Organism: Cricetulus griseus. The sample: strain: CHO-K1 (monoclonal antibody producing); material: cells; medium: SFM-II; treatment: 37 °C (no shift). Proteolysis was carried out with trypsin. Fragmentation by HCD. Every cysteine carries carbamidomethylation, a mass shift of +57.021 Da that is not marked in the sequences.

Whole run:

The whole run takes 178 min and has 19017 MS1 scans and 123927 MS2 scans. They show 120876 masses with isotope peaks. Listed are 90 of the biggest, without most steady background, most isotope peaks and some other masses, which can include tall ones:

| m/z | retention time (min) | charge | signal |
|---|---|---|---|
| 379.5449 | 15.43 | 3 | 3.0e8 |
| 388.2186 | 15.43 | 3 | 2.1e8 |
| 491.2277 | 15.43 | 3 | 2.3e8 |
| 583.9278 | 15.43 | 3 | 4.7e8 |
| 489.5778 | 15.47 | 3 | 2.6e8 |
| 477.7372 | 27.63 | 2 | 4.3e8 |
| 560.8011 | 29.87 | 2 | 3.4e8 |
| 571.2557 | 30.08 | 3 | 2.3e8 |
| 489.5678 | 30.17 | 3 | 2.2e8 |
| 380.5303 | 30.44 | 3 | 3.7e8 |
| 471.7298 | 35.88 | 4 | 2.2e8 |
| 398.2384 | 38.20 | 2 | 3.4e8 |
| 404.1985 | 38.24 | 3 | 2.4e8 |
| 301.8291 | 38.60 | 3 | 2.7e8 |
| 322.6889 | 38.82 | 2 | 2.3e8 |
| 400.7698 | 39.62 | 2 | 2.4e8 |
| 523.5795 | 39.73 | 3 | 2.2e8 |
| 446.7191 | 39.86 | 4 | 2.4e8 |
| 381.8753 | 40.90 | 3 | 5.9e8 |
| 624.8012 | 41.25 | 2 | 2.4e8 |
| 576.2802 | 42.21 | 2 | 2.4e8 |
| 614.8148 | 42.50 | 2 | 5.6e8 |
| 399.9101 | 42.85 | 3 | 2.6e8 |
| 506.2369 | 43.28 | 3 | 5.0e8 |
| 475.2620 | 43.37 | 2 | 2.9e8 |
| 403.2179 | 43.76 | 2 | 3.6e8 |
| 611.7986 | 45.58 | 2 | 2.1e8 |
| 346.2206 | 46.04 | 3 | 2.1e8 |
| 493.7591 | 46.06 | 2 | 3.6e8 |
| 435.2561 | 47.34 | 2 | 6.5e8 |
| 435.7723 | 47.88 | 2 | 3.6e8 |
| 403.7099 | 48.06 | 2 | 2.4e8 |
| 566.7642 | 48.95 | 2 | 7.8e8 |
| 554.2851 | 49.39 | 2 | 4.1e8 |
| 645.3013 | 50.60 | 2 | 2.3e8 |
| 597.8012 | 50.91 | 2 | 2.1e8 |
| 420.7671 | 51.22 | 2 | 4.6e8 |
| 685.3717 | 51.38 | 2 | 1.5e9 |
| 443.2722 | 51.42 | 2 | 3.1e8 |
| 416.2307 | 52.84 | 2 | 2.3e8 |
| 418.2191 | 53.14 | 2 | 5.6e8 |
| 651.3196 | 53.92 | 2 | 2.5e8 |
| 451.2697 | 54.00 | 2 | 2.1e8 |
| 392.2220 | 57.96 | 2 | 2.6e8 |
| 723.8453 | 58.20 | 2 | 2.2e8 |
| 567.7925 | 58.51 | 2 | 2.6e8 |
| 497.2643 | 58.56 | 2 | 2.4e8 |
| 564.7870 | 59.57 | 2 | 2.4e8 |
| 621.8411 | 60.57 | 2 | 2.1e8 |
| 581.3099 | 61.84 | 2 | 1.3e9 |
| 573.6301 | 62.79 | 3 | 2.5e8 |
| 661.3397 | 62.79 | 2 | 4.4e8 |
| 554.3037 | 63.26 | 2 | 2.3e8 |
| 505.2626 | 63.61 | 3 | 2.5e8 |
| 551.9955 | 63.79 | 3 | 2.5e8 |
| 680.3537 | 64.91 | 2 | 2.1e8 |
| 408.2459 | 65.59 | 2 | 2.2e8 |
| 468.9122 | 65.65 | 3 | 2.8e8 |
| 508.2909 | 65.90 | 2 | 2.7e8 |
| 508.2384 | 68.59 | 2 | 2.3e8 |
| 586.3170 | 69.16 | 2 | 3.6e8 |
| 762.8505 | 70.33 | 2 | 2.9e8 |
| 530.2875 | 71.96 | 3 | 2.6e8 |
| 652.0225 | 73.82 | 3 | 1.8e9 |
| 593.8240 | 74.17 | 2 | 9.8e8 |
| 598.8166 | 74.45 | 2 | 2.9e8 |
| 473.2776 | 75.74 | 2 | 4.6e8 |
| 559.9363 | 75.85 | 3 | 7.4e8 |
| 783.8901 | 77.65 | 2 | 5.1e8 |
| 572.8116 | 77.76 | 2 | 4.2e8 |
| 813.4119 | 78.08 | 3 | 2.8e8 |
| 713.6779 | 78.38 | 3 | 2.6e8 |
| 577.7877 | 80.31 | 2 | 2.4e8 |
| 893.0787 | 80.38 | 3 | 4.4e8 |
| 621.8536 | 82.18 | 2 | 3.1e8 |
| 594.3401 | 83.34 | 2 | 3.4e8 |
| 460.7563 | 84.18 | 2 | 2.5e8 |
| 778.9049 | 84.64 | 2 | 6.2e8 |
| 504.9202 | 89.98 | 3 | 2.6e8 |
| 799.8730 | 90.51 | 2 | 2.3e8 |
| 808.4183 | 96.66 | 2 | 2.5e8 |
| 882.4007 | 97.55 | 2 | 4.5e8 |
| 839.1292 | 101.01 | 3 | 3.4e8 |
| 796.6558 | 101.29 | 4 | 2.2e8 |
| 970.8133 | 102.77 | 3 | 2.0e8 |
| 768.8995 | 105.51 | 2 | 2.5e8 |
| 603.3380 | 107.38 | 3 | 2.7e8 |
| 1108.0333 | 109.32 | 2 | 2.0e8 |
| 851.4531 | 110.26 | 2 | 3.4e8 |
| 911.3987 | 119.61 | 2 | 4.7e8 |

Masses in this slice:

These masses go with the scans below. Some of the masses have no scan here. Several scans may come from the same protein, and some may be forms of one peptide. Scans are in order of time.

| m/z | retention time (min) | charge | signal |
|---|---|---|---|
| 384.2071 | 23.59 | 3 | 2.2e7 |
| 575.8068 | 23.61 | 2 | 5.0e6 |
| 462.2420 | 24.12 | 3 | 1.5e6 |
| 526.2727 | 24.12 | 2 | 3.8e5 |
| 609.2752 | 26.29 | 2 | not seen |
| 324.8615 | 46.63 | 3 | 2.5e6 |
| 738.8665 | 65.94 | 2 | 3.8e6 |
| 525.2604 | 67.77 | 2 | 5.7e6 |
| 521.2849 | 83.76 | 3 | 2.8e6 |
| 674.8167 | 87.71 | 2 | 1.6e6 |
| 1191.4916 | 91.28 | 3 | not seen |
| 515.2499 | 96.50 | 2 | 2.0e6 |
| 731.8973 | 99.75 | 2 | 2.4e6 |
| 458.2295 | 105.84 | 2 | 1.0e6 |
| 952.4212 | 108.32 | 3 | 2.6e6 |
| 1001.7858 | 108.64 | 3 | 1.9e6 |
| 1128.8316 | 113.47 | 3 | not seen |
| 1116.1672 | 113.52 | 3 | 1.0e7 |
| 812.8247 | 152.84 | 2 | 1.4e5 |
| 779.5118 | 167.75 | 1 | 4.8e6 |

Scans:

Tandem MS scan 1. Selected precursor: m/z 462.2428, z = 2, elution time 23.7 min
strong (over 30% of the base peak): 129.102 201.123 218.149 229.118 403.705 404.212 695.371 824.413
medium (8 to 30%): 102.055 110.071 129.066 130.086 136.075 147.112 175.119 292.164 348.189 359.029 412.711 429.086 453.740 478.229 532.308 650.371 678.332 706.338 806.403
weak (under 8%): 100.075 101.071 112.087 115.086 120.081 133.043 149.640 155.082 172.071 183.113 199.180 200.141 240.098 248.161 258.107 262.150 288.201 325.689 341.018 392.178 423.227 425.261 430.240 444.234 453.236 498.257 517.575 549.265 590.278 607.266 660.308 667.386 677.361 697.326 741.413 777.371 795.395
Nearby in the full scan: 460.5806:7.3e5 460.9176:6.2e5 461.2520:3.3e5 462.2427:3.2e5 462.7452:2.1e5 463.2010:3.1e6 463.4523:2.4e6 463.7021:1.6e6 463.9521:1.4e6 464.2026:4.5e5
Leading candidate: VEYKGEAK (secure)
Source protein: Heat shock cognate 71 kDa protein (HSPA8, P19378)
Peak assignments:
- 102.055: immonium E
- 129.102: y1-H2O
- 130.086: y1-NH3
- 136.075: immonium Y
- 147.112: y1
- 200.141: y2-H2O
- 201.123: a2
- 218.149: y2
- 229.118: b2
- 240.098: int GEA-H2O
- 258.107: int GEA
- 292.164: int YK
- 348.189: y6++
- 392.178: b3
- 403.705: y7-H2O++
- 404.212: y4
- 412.711: y7++
- 453.236: parent-H2O++
- 478.229: int EYKG
- 532.308: y5
- 677.361: y6-H2O
- 695.371: y6
- 706.338: b6
- 777.371: b7
- 806.403: y7-H2O
- 824.413: y7

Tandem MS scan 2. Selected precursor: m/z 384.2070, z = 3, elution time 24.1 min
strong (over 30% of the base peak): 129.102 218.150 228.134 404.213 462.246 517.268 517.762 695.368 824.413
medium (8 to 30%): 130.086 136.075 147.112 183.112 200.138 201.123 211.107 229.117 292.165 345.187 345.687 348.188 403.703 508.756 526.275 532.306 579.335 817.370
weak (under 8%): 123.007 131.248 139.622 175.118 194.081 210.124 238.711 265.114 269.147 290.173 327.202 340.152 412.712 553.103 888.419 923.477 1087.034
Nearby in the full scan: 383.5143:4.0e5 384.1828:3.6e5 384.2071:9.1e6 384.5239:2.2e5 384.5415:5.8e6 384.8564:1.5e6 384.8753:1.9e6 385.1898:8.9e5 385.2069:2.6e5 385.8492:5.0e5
Relative to scan 1, the neutral mass is about 227.13 Da heavier. Shared peaks include scan 1's y1, y2, y4, y5, y6, y6++, y7 and y7++.
Leading candidate: VQVEYKGEAK (secure)
Source protein: Heat shock cognate 71 kDa protein (HSPA8, P19378)
Peak assignments:
- 129.102: y1-H2O
- 130.086: y1-NH3
- 136.075: immonium Y
- 147.112: y1
- 200.138: a2
- 201.123: y2-NH3
- 210.124: b2-H2O
- 211.107: b2-NH3
- 218.150: y2
- 228.134: b2
- 229.117: int VE
- 292.165: int YK
- 327.202: b3
- 348.188: y6++
- 403.703: y7-H2O++
- 404.213: y4
- 412.712: y7++
- 462.246: y8++
- 517.268: y9-H2O++
- 517.762: y9-NH3++
- 526.275: y9++
- 532.306: y5
- 695.368: y6
- 824.413: y7
- 923.477: y8

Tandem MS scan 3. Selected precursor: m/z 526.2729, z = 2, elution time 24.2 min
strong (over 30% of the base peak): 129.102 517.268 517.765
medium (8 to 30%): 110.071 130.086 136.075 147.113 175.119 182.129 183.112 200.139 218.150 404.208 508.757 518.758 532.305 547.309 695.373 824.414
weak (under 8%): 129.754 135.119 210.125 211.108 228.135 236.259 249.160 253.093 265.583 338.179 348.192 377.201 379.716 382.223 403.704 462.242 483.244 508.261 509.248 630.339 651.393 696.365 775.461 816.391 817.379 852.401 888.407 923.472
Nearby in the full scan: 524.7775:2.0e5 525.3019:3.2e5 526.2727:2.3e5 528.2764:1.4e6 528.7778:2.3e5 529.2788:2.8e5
Compared with scan 2, the neutral mass is about 99.07 Da lighter. The peaks in common include that scan's y2, y4, y5, y6, y6++, y7, y8 and y8++. Moved by the same mass: scan 2's b3 to 228.135 (b2 here).
Leading candidate: QVEYKGEAK (secure)
Source protein: Heat shock cognate 71 kDa protein (HSPA8, P19378)
Peak assignments:
- 129.102: y1-H2O
- 130.086: y1-NH3
- 136.075: immonium Y
- 147.113: y1
- 200.139: a2
- 210.125: b2-H2O
- 211.108: b2-NH3
- 218.150: y2
- 228.135: b2
- 348.192: y6++
- 403.704: y7-H2O++
- 404.208: y4
- 462.242: y8++
- 517.268: parent-H2O++
- 517.765: parent-NH3++
- 532.305: y5
- 695.373: y6
- 816.391: b7-H2O
- 817.379: b7-NH3
- 824.414: y7
- 888.407: b8-NH3
- 923.472: y8

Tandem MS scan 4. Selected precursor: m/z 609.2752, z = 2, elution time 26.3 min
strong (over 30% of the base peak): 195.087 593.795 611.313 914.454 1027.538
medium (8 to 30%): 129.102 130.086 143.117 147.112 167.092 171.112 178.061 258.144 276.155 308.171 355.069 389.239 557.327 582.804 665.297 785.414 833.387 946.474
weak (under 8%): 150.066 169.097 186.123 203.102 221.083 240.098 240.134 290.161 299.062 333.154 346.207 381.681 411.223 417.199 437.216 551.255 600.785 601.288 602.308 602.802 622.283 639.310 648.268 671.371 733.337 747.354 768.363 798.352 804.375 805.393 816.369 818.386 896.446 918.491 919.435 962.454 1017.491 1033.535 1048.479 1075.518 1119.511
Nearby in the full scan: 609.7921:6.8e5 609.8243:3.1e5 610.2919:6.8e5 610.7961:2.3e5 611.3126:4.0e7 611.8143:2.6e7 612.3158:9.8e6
Leading candidate: (-17.03)-QQM(+15.99)EEQVAQK (probable)
Source protein: Switch-associated protein 70 (Swap70, G3I801)
Peak assignments:
- 129.102: y1-H2O
- 130.086: y1-NH3
- 147.112: y1
- 240.098: b2
- 258.144: y2-NH3
- 346.207: y3
- 914.454: y8-CH4SO

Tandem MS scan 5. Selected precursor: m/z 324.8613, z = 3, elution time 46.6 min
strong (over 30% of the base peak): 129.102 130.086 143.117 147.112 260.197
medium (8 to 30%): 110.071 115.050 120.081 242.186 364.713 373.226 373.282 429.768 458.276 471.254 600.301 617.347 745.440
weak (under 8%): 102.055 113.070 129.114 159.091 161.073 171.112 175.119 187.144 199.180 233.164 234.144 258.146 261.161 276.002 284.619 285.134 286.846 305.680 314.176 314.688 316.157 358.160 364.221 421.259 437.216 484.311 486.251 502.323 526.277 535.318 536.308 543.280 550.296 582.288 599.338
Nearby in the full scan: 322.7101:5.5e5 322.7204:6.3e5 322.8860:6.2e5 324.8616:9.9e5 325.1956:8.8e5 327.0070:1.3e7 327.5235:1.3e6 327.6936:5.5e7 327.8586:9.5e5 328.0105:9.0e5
Leading candidate: GGLKDELLK (secure)
Source protein: Switch-associated protein 70 (Swap70, G3I801)
Peak assignments:
- 102.055: immonium E
- 115.050: b2
- 129.102: y1-H2O
- 130.086: y1-NH3
- 143.117: int GL-CO
- 147.112: y1
- 171.112: int GL
- 187.144: y3++
- 242.186: y2-H2O
- 260.197: y2
- 286.846: y7+++
- 358.160: int DEL
- 364.221: y6-H2O++
- 364.713: y6-NH3++
- 373.226: y6++
- 373.282: y3
- 421.259: y7-NH3++
- 429.768: y7++
- 458.276: y8++
- 471.254: b5
- 484.311: y4-H2O
- 486.251: int LKDE
- 502.323: y4
- 582.288: b6-H2O
- 599.338: y5-H2O
- 600.301: b6
- 617.347: y5
- 745.440: y6

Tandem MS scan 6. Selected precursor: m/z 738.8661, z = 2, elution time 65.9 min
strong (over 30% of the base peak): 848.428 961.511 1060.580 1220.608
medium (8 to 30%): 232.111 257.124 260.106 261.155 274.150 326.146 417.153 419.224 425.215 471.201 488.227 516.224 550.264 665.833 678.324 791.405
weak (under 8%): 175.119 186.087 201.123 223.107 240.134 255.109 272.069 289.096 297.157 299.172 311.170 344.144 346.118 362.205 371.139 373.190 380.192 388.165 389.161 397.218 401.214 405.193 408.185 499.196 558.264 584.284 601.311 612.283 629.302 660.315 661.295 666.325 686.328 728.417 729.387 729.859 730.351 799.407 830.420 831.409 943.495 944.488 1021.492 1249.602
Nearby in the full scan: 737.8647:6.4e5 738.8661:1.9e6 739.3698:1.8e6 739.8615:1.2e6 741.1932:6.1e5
Leading candidate: AGQCVIGLQMGTNK (secure)
Source protein: Calponin (Cnn2, A0A8C2LX15)
Peak assignments:
- 186.087: int GQ
- 232.111: int CV-CO
- 257.124: b3
- 260.106: int CV
- 261.155: y2
- 289.096: int QC
- 299.172: int GLQ
- 346.118: int GQC
- 362.205: y3
- 373.190: int CVI
- 388.165: int QCV
- 389.161: a4
- 401.214: y4-H2O
- 417.153: b4
- 419.224: y4
- 488.227: a5
- 499.196: b5-NH3
- 516.224: b5
- 550.264: y5
- 601.311: a6
- 612.283: b6-NH3
- 629.302: b6
- 660.315: y6-H2O
- 661.295: y6-NH3
- 665.833: y12-H2O++
- 666.325: y12-NH3++
- 678.324: y6
- 686.328: b7
- 729.859: parent-H2O++
- 730.351: parent-NH3++
- 791.405: y7
- 799.407: b8
- 830.420: y8-H2O
- 831.409: y8-NH3
- 848.428: y8
- 943.495: y9-H2O
- 944.488: y9-NH3
- 961.511: y9
- 1060.580: y10
- 1220.608: y11

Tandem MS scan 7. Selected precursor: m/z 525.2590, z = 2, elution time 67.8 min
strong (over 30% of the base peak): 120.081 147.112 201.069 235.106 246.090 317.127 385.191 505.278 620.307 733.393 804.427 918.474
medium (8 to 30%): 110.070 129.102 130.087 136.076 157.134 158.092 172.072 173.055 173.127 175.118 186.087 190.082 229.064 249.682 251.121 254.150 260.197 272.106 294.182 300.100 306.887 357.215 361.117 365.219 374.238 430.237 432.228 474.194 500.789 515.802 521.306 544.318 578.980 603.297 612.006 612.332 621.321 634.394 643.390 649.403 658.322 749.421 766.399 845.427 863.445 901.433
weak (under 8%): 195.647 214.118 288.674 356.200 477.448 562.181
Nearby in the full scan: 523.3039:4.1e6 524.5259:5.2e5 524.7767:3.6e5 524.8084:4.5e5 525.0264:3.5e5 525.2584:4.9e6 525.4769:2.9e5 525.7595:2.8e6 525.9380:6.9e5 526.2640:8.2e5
Leading candidate: MNALDMNLK (secure)
Source protein: heme oxygenase (biliverdin-producing) (H671_7g18653, A0A061HW86)
Peak assignments:
- 129.102: y1-H2O
- 130.087: y1-NH3
- 147.112: y1
- 158.092: int NA-CO
- 186.087: int NA
- 229.064: b2-NH3
- 246.090: b2
- 260.197: y2
- 300.100: b3-NH3
- 317.127: b3
- 357.215: y3-NH3
- 361.117: int DMN
- 374.238: y3
- 505.278: y4
- 620.307: y5
- 733.393: y6
- 804.427: y7
- 901.433: y8-NH3
- 918.474: y8

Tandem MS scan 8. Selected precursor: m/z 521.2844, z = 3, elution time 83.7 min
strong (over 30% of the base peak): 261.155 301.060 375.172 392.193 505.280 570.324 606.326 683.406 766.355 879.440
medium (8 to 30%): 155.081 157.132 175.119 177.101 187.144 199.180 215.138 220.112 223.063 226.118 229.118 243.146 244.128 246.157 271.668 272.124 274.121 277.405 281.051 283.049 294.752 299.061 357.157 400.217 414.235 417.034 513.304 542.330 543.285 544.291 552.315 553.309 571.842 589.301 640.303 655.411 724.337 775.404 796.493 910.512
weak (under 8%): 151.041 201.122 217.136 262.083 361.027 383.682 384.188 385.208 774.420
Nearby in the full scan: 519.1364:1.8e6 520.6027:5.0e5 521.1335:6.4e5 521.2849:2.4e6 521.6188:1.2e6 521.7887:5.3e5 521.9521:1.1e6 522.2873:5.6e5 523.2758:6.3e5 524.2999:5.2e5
Leading candidate: GLKDGVILCTLMNK (secure)
Source protein: Calponin (Cnn2, A0A8C2LX15)
Peak assignments:
- 187.144: int TL-CO
- 215.138: int TL
- 243.146: y2-H2O
- 244.128: y2-NH3
- 261.155: y2
- 262.083: int CT
- 272.124: int DGV
- 274.121: int LC
- 375.172: y3-NH3
- 383.682: y6++
- 385.208: int DGVI
- 392.193: y3
- 400.217: int KDGV
- 414.235: b4
- 505.280: y4
- 542.330: a6
- 552.315: b6-H2O
- 570.324: b6
- 589.301: y5-NH3
- 606.326: y5
- 655.411: a7
- 683.406: b7
- 766.355: y6
- 796.493: b8
- 879.440: y7

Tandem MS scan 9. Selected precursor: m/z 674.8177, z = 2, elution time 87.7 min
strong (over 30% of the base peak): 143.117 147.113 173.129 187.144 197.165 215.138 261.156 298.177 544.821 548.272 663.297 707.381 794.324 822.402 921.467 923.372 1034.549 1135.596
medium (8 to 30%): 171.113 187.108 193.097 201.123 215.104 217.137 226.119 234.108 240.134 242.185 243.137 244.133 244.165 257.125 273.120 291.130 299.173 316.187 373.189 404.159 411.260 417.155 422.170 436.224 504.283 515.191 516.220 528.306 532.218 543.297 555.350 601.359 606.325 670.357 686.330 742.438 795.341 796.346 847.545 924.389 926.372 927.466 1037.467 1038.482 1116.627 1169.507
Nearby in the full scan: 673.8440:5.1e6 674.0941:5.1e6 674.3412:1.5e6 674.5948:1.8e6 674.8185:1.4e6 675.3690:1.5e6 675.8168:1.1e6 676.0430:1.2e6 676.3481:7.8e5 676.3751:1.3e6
Relative to scan 6, this peptide measures about 128.10 Da lighter. Shared peaks include that scan's b3, b4, b5 and b7. Moved by the same mass: scan 6's y3 to 234.108 (y2 here), y4 to 291.130 (y3 here), y5 to 422.170 (y4 here).
Leading candidate: AGQCVIGLQMGTN (probable)
Source protein: Calponin (Cnn2, A0A8C2LX15)
Peak assignments:
- 234.108: y2
- 257.125: b3
- 273.120: y3-H2O
- 291.130: y3
- 404.159: y4-H2O
- 417.155: b4
- 422.170: y4
- 516.220: b5
- 532.218: y5-H2O
- 686.330: b7
- 927.466: b9

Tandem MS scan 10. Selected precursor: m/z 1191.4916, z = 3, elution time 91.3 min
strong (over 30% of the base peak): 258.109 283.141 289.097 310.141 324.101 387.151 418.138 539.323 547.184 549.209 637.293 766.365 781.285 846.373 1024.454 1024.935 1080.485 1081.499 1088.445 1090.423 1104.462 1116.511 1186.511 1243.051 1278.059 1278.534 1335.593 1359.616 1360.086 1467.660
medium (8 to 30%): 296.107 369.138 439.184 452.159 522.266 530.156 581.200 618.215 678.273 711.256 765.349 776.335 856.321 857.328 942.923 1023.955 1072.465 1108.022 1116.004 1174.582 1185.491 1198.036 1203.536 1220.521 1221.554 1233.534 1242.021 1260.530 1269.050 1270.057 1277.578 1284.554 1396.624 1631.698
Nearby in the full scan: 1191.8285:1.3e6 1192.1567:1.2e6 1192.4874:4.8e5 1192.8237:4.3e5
Leading candidate: YCPQGPAADGAPVSGDGHGEGPEYLAYCQEEAGY (probable)
Source protein: Calponin (Cnn2, A0A8C2LX15)
Peak assignments:
- 258.109: int AAD
- 283.141: int PQG
- 296.107: a2
- 310.141: y3
- 324.101: b2
- 369.138: int QEE-H2O
- 387.151: int QEE
- 418.138: int CQE
- 439.184: y4
- 452.159: int YCQ
- 522.266: int PQGPAA
- 547.184: int CQEE
- 549.209: b4
- 581.200: int YCQE
- 678.273: y6-H2O
- 856.321: y7
- 1088.445: b11
- 1090.423: y9
- 1185.491: b12
- 1233.534: b25-NH3++
- 1242.021: b25++
- 1269.050: b26-NH3++
- 1278.534: y24++
- 1284.554: b13
- 1631.698: y14-H2O

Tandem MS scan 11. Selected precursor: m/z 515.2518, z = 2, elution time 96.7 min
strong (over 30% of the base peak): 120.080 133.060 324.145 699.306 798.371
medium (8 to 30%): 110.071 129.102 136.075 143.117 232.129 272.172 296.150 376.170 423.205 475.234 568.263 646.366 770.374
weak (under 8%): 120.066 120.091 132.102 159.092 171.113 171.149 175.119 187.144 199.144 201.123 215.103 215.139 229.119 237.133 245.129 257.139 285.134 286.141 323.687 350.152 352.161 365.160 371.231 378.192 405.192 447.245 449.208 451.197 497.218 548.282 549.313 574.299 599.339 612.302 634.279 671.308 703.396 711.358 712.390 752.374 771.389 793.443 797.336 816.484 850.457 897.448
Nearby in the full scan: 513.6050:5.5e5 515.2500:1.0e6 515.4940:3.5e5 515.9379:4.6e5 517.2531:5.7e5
Leading candidate: HWPFMVVN (probable)
Source protein: Heat shock cognate 71 kDa protein (HSPA8, P19378)
Peak assignments:
- 110.071: immonium H
- 120.080: immonium F
- 133.060: y1
- 159.092: immonium W
- 171.149: int VV-CO
- 199.144: int VV
- 215.103: y2-NH3
- 232.129: y2
- 245.129: int PF
- 296.150: a2
- 324.145: b2
- 350.152: b5++
- 376.170: int PFM
- 475.234: int PFMV
- 568.263: b4
- 671.308: a5
- 699.306: b5
- 770.374: a6
- 798.371: b6
- 897.448: b7

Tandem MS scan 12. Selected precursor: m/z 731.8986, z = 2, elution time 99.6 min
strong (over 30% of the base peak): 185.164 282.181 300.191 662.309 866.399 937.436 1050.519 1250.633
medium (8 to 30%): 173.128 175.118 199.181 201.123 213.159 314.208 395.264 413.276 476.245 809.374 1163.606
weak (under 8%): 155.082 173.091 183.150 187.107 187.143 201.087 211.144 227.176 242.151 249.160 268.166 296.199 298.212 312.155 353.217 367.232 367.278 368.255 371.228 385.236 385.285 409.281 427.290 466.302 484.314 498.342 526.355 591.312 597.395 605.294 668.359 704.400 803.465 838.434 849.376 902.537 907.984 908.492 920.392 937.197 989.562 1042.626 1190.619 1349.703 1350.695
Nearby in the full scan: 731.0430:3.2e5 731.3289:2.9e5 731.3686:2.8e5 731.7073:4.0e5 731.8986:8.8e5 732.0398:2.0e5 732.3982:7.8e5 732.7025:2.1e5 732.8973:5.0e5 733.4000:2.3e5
Leading candidate: IVSLLAGFGETAER (secure)
Source protein: Legumain (Lgmn, G3I1H5)
Peak assignments:
- 155.082: int TA-H2O
- 173.091: int TA
- 173.128: int SL-CO
- 175.118: y1
- 185.164: a2
- 187.107: int VS
- 199.181: int LL-CO
- 201.123: int SL
- 213.159: b2
- 227.176: int LL
- 242.151: int LAG
- 282.181: b3-H2O
- 296.199: int SLL-H2O
- 298.212: int LLA
- 300.191: b3
- 314.208: int SLL
- 395.264: b4-H2O
- 413.276: b4
- 476.245: y4
- 526.355: b5
- 597.395: b6
- 662.309: y6
- 809.374: y7
- 849.376: y8-NH3
- 866.399: y8
- 937.436: y9
- 1050.519: y10
- 1163.606: y11
- 1250.633: y12
- 1349.703: y13
Apparently also in the isolation window: EAFQSVVLPAFEK (2+), giving b2 201.087, y5 591.312, y6 704.400, y7 803.465, y8 902.537, y9 989.562

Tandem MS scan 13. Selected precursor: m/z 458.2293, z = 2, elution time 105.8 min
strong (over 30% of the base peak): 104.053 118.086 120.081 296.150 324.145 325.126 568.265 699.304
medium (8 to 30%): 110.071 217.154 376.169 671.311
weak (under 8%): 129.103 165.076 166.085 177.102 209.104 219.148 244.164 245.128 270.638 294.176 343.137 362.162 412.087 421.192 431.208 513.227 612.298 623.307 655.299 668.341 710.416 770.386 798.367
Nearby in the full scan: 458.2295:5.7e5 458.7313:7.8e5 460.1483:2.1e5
Compared with scan 11, this peptide measures about 114.04 Da lighter. Recurring here: that scan's b2, b4, b5 and b6. Shifted by that mass: scan 11's y2 to 118.086 (y1 here).
Leading candidate: HWPFMVV (probable)
Source protein: Heat shock cognate 71 kDa protein (HSPA8, P19378)
Peak assignments:
- 104.053: immonium M
- 110.071: immonium H
- 118.086: y1
- 120.081: immonium F
- 217.154: y2
- 245.128: int PF
- 296.150: a2
- 324.145: b2
- 376.169: int PFM
- 431.208: int WPF
- 568.265: b4
- 671.311: a5
- 699.304: b5
- 798.367: b6

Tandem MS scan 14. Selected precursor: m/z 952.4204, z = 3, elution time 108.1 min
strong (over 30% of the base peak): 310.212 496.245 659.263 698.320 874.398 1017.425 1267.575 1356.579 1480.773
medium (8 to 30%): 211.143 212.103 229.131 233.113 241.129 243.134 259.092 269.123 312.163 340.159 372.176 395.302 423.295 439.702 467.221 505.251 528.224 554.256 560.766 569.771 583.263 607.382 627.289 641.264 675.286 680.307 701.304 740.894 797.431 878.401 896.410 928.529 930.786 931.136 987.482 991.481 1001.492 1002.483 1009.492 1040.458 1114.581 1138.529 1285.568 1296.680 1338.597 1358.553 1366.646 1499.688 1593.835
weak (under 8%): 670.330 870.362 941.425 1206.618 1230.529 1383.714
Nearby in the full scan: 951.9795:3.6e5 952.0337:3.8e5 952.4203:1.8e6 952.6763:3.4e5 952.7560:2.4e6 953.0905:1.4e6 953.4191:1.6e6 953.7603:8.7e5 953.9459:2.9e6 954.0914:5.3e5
Leading candidate: AGGMPGGMPGGFPGGGAPPSGGASSGPTIEEVD (uncertain)
Source protein: Heat shock cognate 71 kDa protein (HSPA8, P19378), if the peptide is right
Peak assignments:
- 212.103: int PGG
- 233.113: y2
- 269.123: int PGGG
- 340.159: int PGGGA
- 372.176: int IEE
- 528.224: b7
- 641.264: b8-H2O
- 659.263: b8
- 870.362: b11
- 1017.425: b12
- 1356.579: b17
- 1499.688: y16

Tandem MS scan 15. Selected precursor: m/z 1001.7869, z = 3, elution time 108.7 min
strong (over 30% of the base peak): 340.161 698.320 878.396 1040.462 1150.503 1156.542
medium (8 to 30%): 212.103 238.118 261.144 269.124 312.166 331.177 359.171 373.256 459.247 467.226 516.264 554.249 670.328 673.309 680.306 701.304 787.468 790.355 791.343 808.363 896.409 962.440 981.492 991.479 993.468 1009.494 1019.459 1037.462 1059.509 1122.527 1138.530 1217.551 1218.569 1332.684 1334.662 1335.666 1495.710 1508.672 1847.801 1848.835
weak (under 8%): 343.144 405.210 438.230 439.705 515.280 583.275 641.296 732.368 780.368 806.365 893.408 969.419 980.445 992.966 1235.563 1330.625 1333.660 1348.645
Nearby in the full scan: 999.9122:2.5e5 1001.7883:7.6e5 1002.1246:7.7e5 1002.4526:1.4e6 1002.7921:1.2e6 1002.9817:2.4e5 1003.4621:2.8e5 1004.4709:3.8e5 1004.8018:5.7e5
Leading candidate: LYQSAGGMPGGMPGGFPGGGAPPSGGASSGPTIE (probable)
Source protein: Heat shock cognate 71 kDa protein (HSPA8, P19378)
Peak assignments:
- 212.103: int PGG
- 261.144: y2
- 269.124: int PGGG
- 340.161: int PGGGA
- 343.144: int GGMP
- 359.171: int PGGF
- 405.210: b3
- 459.247: y4
- 467.226: int PPSGGA
- 516.264: y5
- 780.368: a8
- 790.355: b8-H2O
- 791.343: b8-NH3
- 808.363: b8
- 962.440: b10
- 1019.459: b11
- 1059.509: y12
- 1138.530: y13-H2O
- 1150.503: b12
- 1156.542: y13
- 1495.710: y18
- 1508.672: b16
- 1847.801: b21

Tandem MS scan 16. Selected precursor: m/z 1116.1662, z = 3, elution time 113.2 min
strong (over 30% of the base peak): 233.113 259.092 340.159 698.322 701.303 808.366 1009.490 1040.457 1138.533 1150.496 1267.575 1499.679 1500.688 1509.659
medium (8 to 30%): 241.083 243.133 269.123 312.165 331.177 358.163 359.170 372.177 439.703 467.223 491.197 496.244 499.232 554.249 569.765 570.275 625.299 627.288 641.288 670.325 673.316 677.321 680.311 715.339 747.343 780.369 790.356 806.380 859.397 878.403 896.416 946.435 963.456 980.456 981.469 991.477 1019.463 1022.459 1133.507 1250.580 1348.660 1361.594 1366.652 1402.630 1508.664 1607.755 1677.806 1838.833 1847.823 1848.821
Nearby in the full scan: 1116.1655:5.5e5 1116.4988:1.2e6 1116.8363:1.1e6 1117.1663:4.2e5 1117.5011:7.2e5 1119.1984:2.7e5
Compared with scan 15, this peptide measures about 343.14 Da heavier. Recurring here: scan 15's b8, b11, b12, b16 and b21. Moved by the same mass: scan 15's y5 to 859.397 (y8 here), y12 to 1402.630 (y15 here), y13 to 1499.679 (y16 here), y18 to 1838.833 (y21 here).
Leading candidate: LYQSAGGMPGGMPGGFPGGGAPPSGGASSGPTIEEVD (probable)
Source protein: Heat shock cognate 71 kDa protein (HSPA8, P19378)
Peak assignments:
- 233.113: y2
- 269.123: int PGGG
- 340.159: int PGGGA
- 358.163: int EEV
- 359.170: int PGGF
- 372.177: int IEE
- 467.223: int PPSGGA
- 491.197: y4
- 570.275: int PTIEE
- 677.321: b7
- 780.369: a8
- 790.356: b8-H2O
- 808.366: b8
- 859.397: y8
- 946.435: y9
- 1019.463: b11
- 1150.496: b12
- 1361.594: b15
- 1402.630: y15
- 1499.679: y16
- 1500.688: y16 13C
- 1508.664: b16
- 1509.659: b16 13C
- 1838.833: y21
- 1847.823: b21
- 1848.821: b21 13C

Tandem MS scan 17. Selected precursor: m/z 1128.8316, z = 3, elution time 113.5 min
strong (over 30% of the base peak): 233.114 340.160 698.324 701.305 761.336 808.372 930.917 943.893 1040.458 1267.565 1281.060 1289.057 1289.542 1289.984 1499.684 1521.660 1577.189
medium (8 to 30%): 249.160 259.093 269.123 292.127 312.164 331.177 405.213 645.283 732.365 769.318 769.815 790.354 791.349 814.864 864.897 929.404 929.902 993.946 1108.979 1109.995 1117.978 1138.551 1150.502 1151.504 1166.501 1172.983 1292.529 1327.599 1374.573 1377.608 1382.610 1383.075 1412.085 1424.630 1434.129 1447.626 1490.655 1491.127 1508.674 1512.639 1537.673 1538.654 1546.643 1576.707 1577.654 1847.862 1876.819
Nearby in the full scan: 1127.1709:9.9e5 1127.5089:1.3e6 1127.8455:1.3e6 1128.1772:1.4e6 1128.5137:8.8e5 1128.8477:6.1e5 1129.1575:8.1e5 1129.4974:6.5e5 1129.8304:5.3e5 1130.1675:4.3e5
Leading candidate: LYQSAGGMPGGM(+15.99)PGGFPGGGAPPSGGASSGPTIEEVD with a sodium ion in place of a proton (+21.982 Da) (unlocalised) (outside chance); or LYQSAGGMPGGMPGGFP(+15.99)GGGAPPSGGASSGPTIEEVD with a sodium ion in place of a proton (+21.982 Da); the site is not settled (outside chance); or LYQSAGGMP(+15.99)GGMPGGFPGGGAPPSGGASSGPTIEEVD with a sodium ion in place of a proton (+21.982 Da); the site is not settled (outside chance)
These differ only in where the modification sits.
Source protein: Heat shock cognate 71 kDa protein (HSPA8, P19378), if the peptide is right
Peak assignments, assuming the first:
- 233.114: y2
- 249.160: a2
- 405.213: b3
- 790.354: b8-H2O
- 791.349: b8-NH3
- 808.372: b8
- 1166.501: b12
- 1377.608: b15
- 1424.630: y15
- 1521.660: y16

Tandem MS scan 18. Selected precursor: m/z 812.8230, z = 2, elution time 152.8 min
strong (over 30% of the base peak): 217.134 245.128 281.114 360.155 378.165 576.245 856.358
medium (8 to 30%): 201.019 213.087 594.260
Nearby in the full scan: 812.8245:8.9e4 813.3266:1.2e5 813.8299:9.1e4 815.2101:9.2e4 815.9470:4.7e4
Leading candidate: DPFSFDFFEDPFD (secure)
Source protein: DnaJ homolog subfamily B member 6 (LOC100758507, A0A9J7H5T8)
Peak assignments:
- 213.087: b2
- 217.134: int PF-CO
- 245.128: int PF
- 281.114: y2
- 360.155: b3
- 378.165: y3
- 576.245: b5-H2O
- 594.260: b5
- 856.358: b7

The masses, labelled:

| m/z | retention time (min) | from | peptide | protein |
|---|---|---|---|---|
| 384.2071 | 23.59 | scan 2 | VQVEYKGEAK | HSPA8 |
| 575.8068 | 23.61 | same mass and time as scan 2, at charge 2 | VQVEYKGEAK | HSPA8 |
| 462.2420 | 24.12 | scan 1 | VEYKGEAK | HSPA8 |
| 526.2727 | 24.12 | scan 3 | QVEYKGEAK | HSPA8 |
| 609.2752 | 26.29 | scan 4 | (-17.03)-QQM(+15.99)EEQVAQK | Swap70 |
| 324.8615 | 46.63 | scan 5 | GGLKDELLK | Swap70 |
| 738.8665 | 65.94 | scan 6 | AGQCVIGLQMGTNK | Cnn2 |
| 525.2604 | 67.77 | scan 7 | MNALDMNLK | heme oxygenase (biliverdin-producing) (A0A061HW86) |
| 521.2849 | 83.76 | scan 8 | GLKDGVILCTLMNK | Cnn2 |
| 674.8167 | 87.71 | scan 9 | AGQCVIGLQMGTN | Cnn2 |
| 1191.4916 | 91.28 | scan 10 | YCPQGPAADGAPVSGDGHGEGPEYLAYCQEEAGY | Cnn2 |
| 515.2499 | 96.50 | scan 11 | HWPFMVVN | HSPA8 |
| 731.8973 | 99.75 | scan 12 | IVSLLAGFGETAER | Lgmn |
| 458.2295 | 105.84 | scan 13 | HWPFMVV | HSPA8 |
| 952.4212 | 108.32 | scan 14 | AGGMPGGMPGGFPGGGAPPSGGASSGPTIEEVD (uncertain) | HSPA8, if the peptide is right |
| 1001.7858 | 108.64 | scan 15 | LYQSAGGMPGGMPGGFPGGGAPPSGGASSGPTIE | HSPA8 |
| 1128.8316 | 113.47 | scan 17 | LYQSAGGMPGGM(+15.99)PGGFPGGGAPPSGGASSGPTIEEVD + a sodium ion in place of a proton (+21.982 Da) (site open) (only a guess) | HSPA8, if the peptide is right |
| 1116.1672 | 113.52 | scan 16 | LYQSAGGMPGGMPGGFPGGGAPPSGGASSGPTIEEVD | HSPA8 |
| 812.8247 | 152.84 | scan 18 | DPFSFDFFEDPFD | DnaJ homolog subfamily B member 6 (A0A9J7H5T8) |
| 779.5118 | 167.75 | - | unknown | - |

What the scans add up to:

- Scans 1, 2, 3, 11, 13, 15 and 16: 7 peptides of Heat shock cognate 71 kDa protein (HSPA8, P19378). These scans cover residues 89-96, 103-112 and 610-646 of its 646 residues. Scans 14 and 17 may belong here too.
- Scans 4 and 5: 2 peptides of Switch-associated protein 70 (Swap70, G3I801). These scans cover residues 2-10 and 399-408 of its 585 residues.
- Scans 6, 8, 9 and 10: 4 peptides of Calponin (Cnn2, A0A8C2LX15). These scans cover residues 53-66, 161-174 and 273-306 of its 306 residues.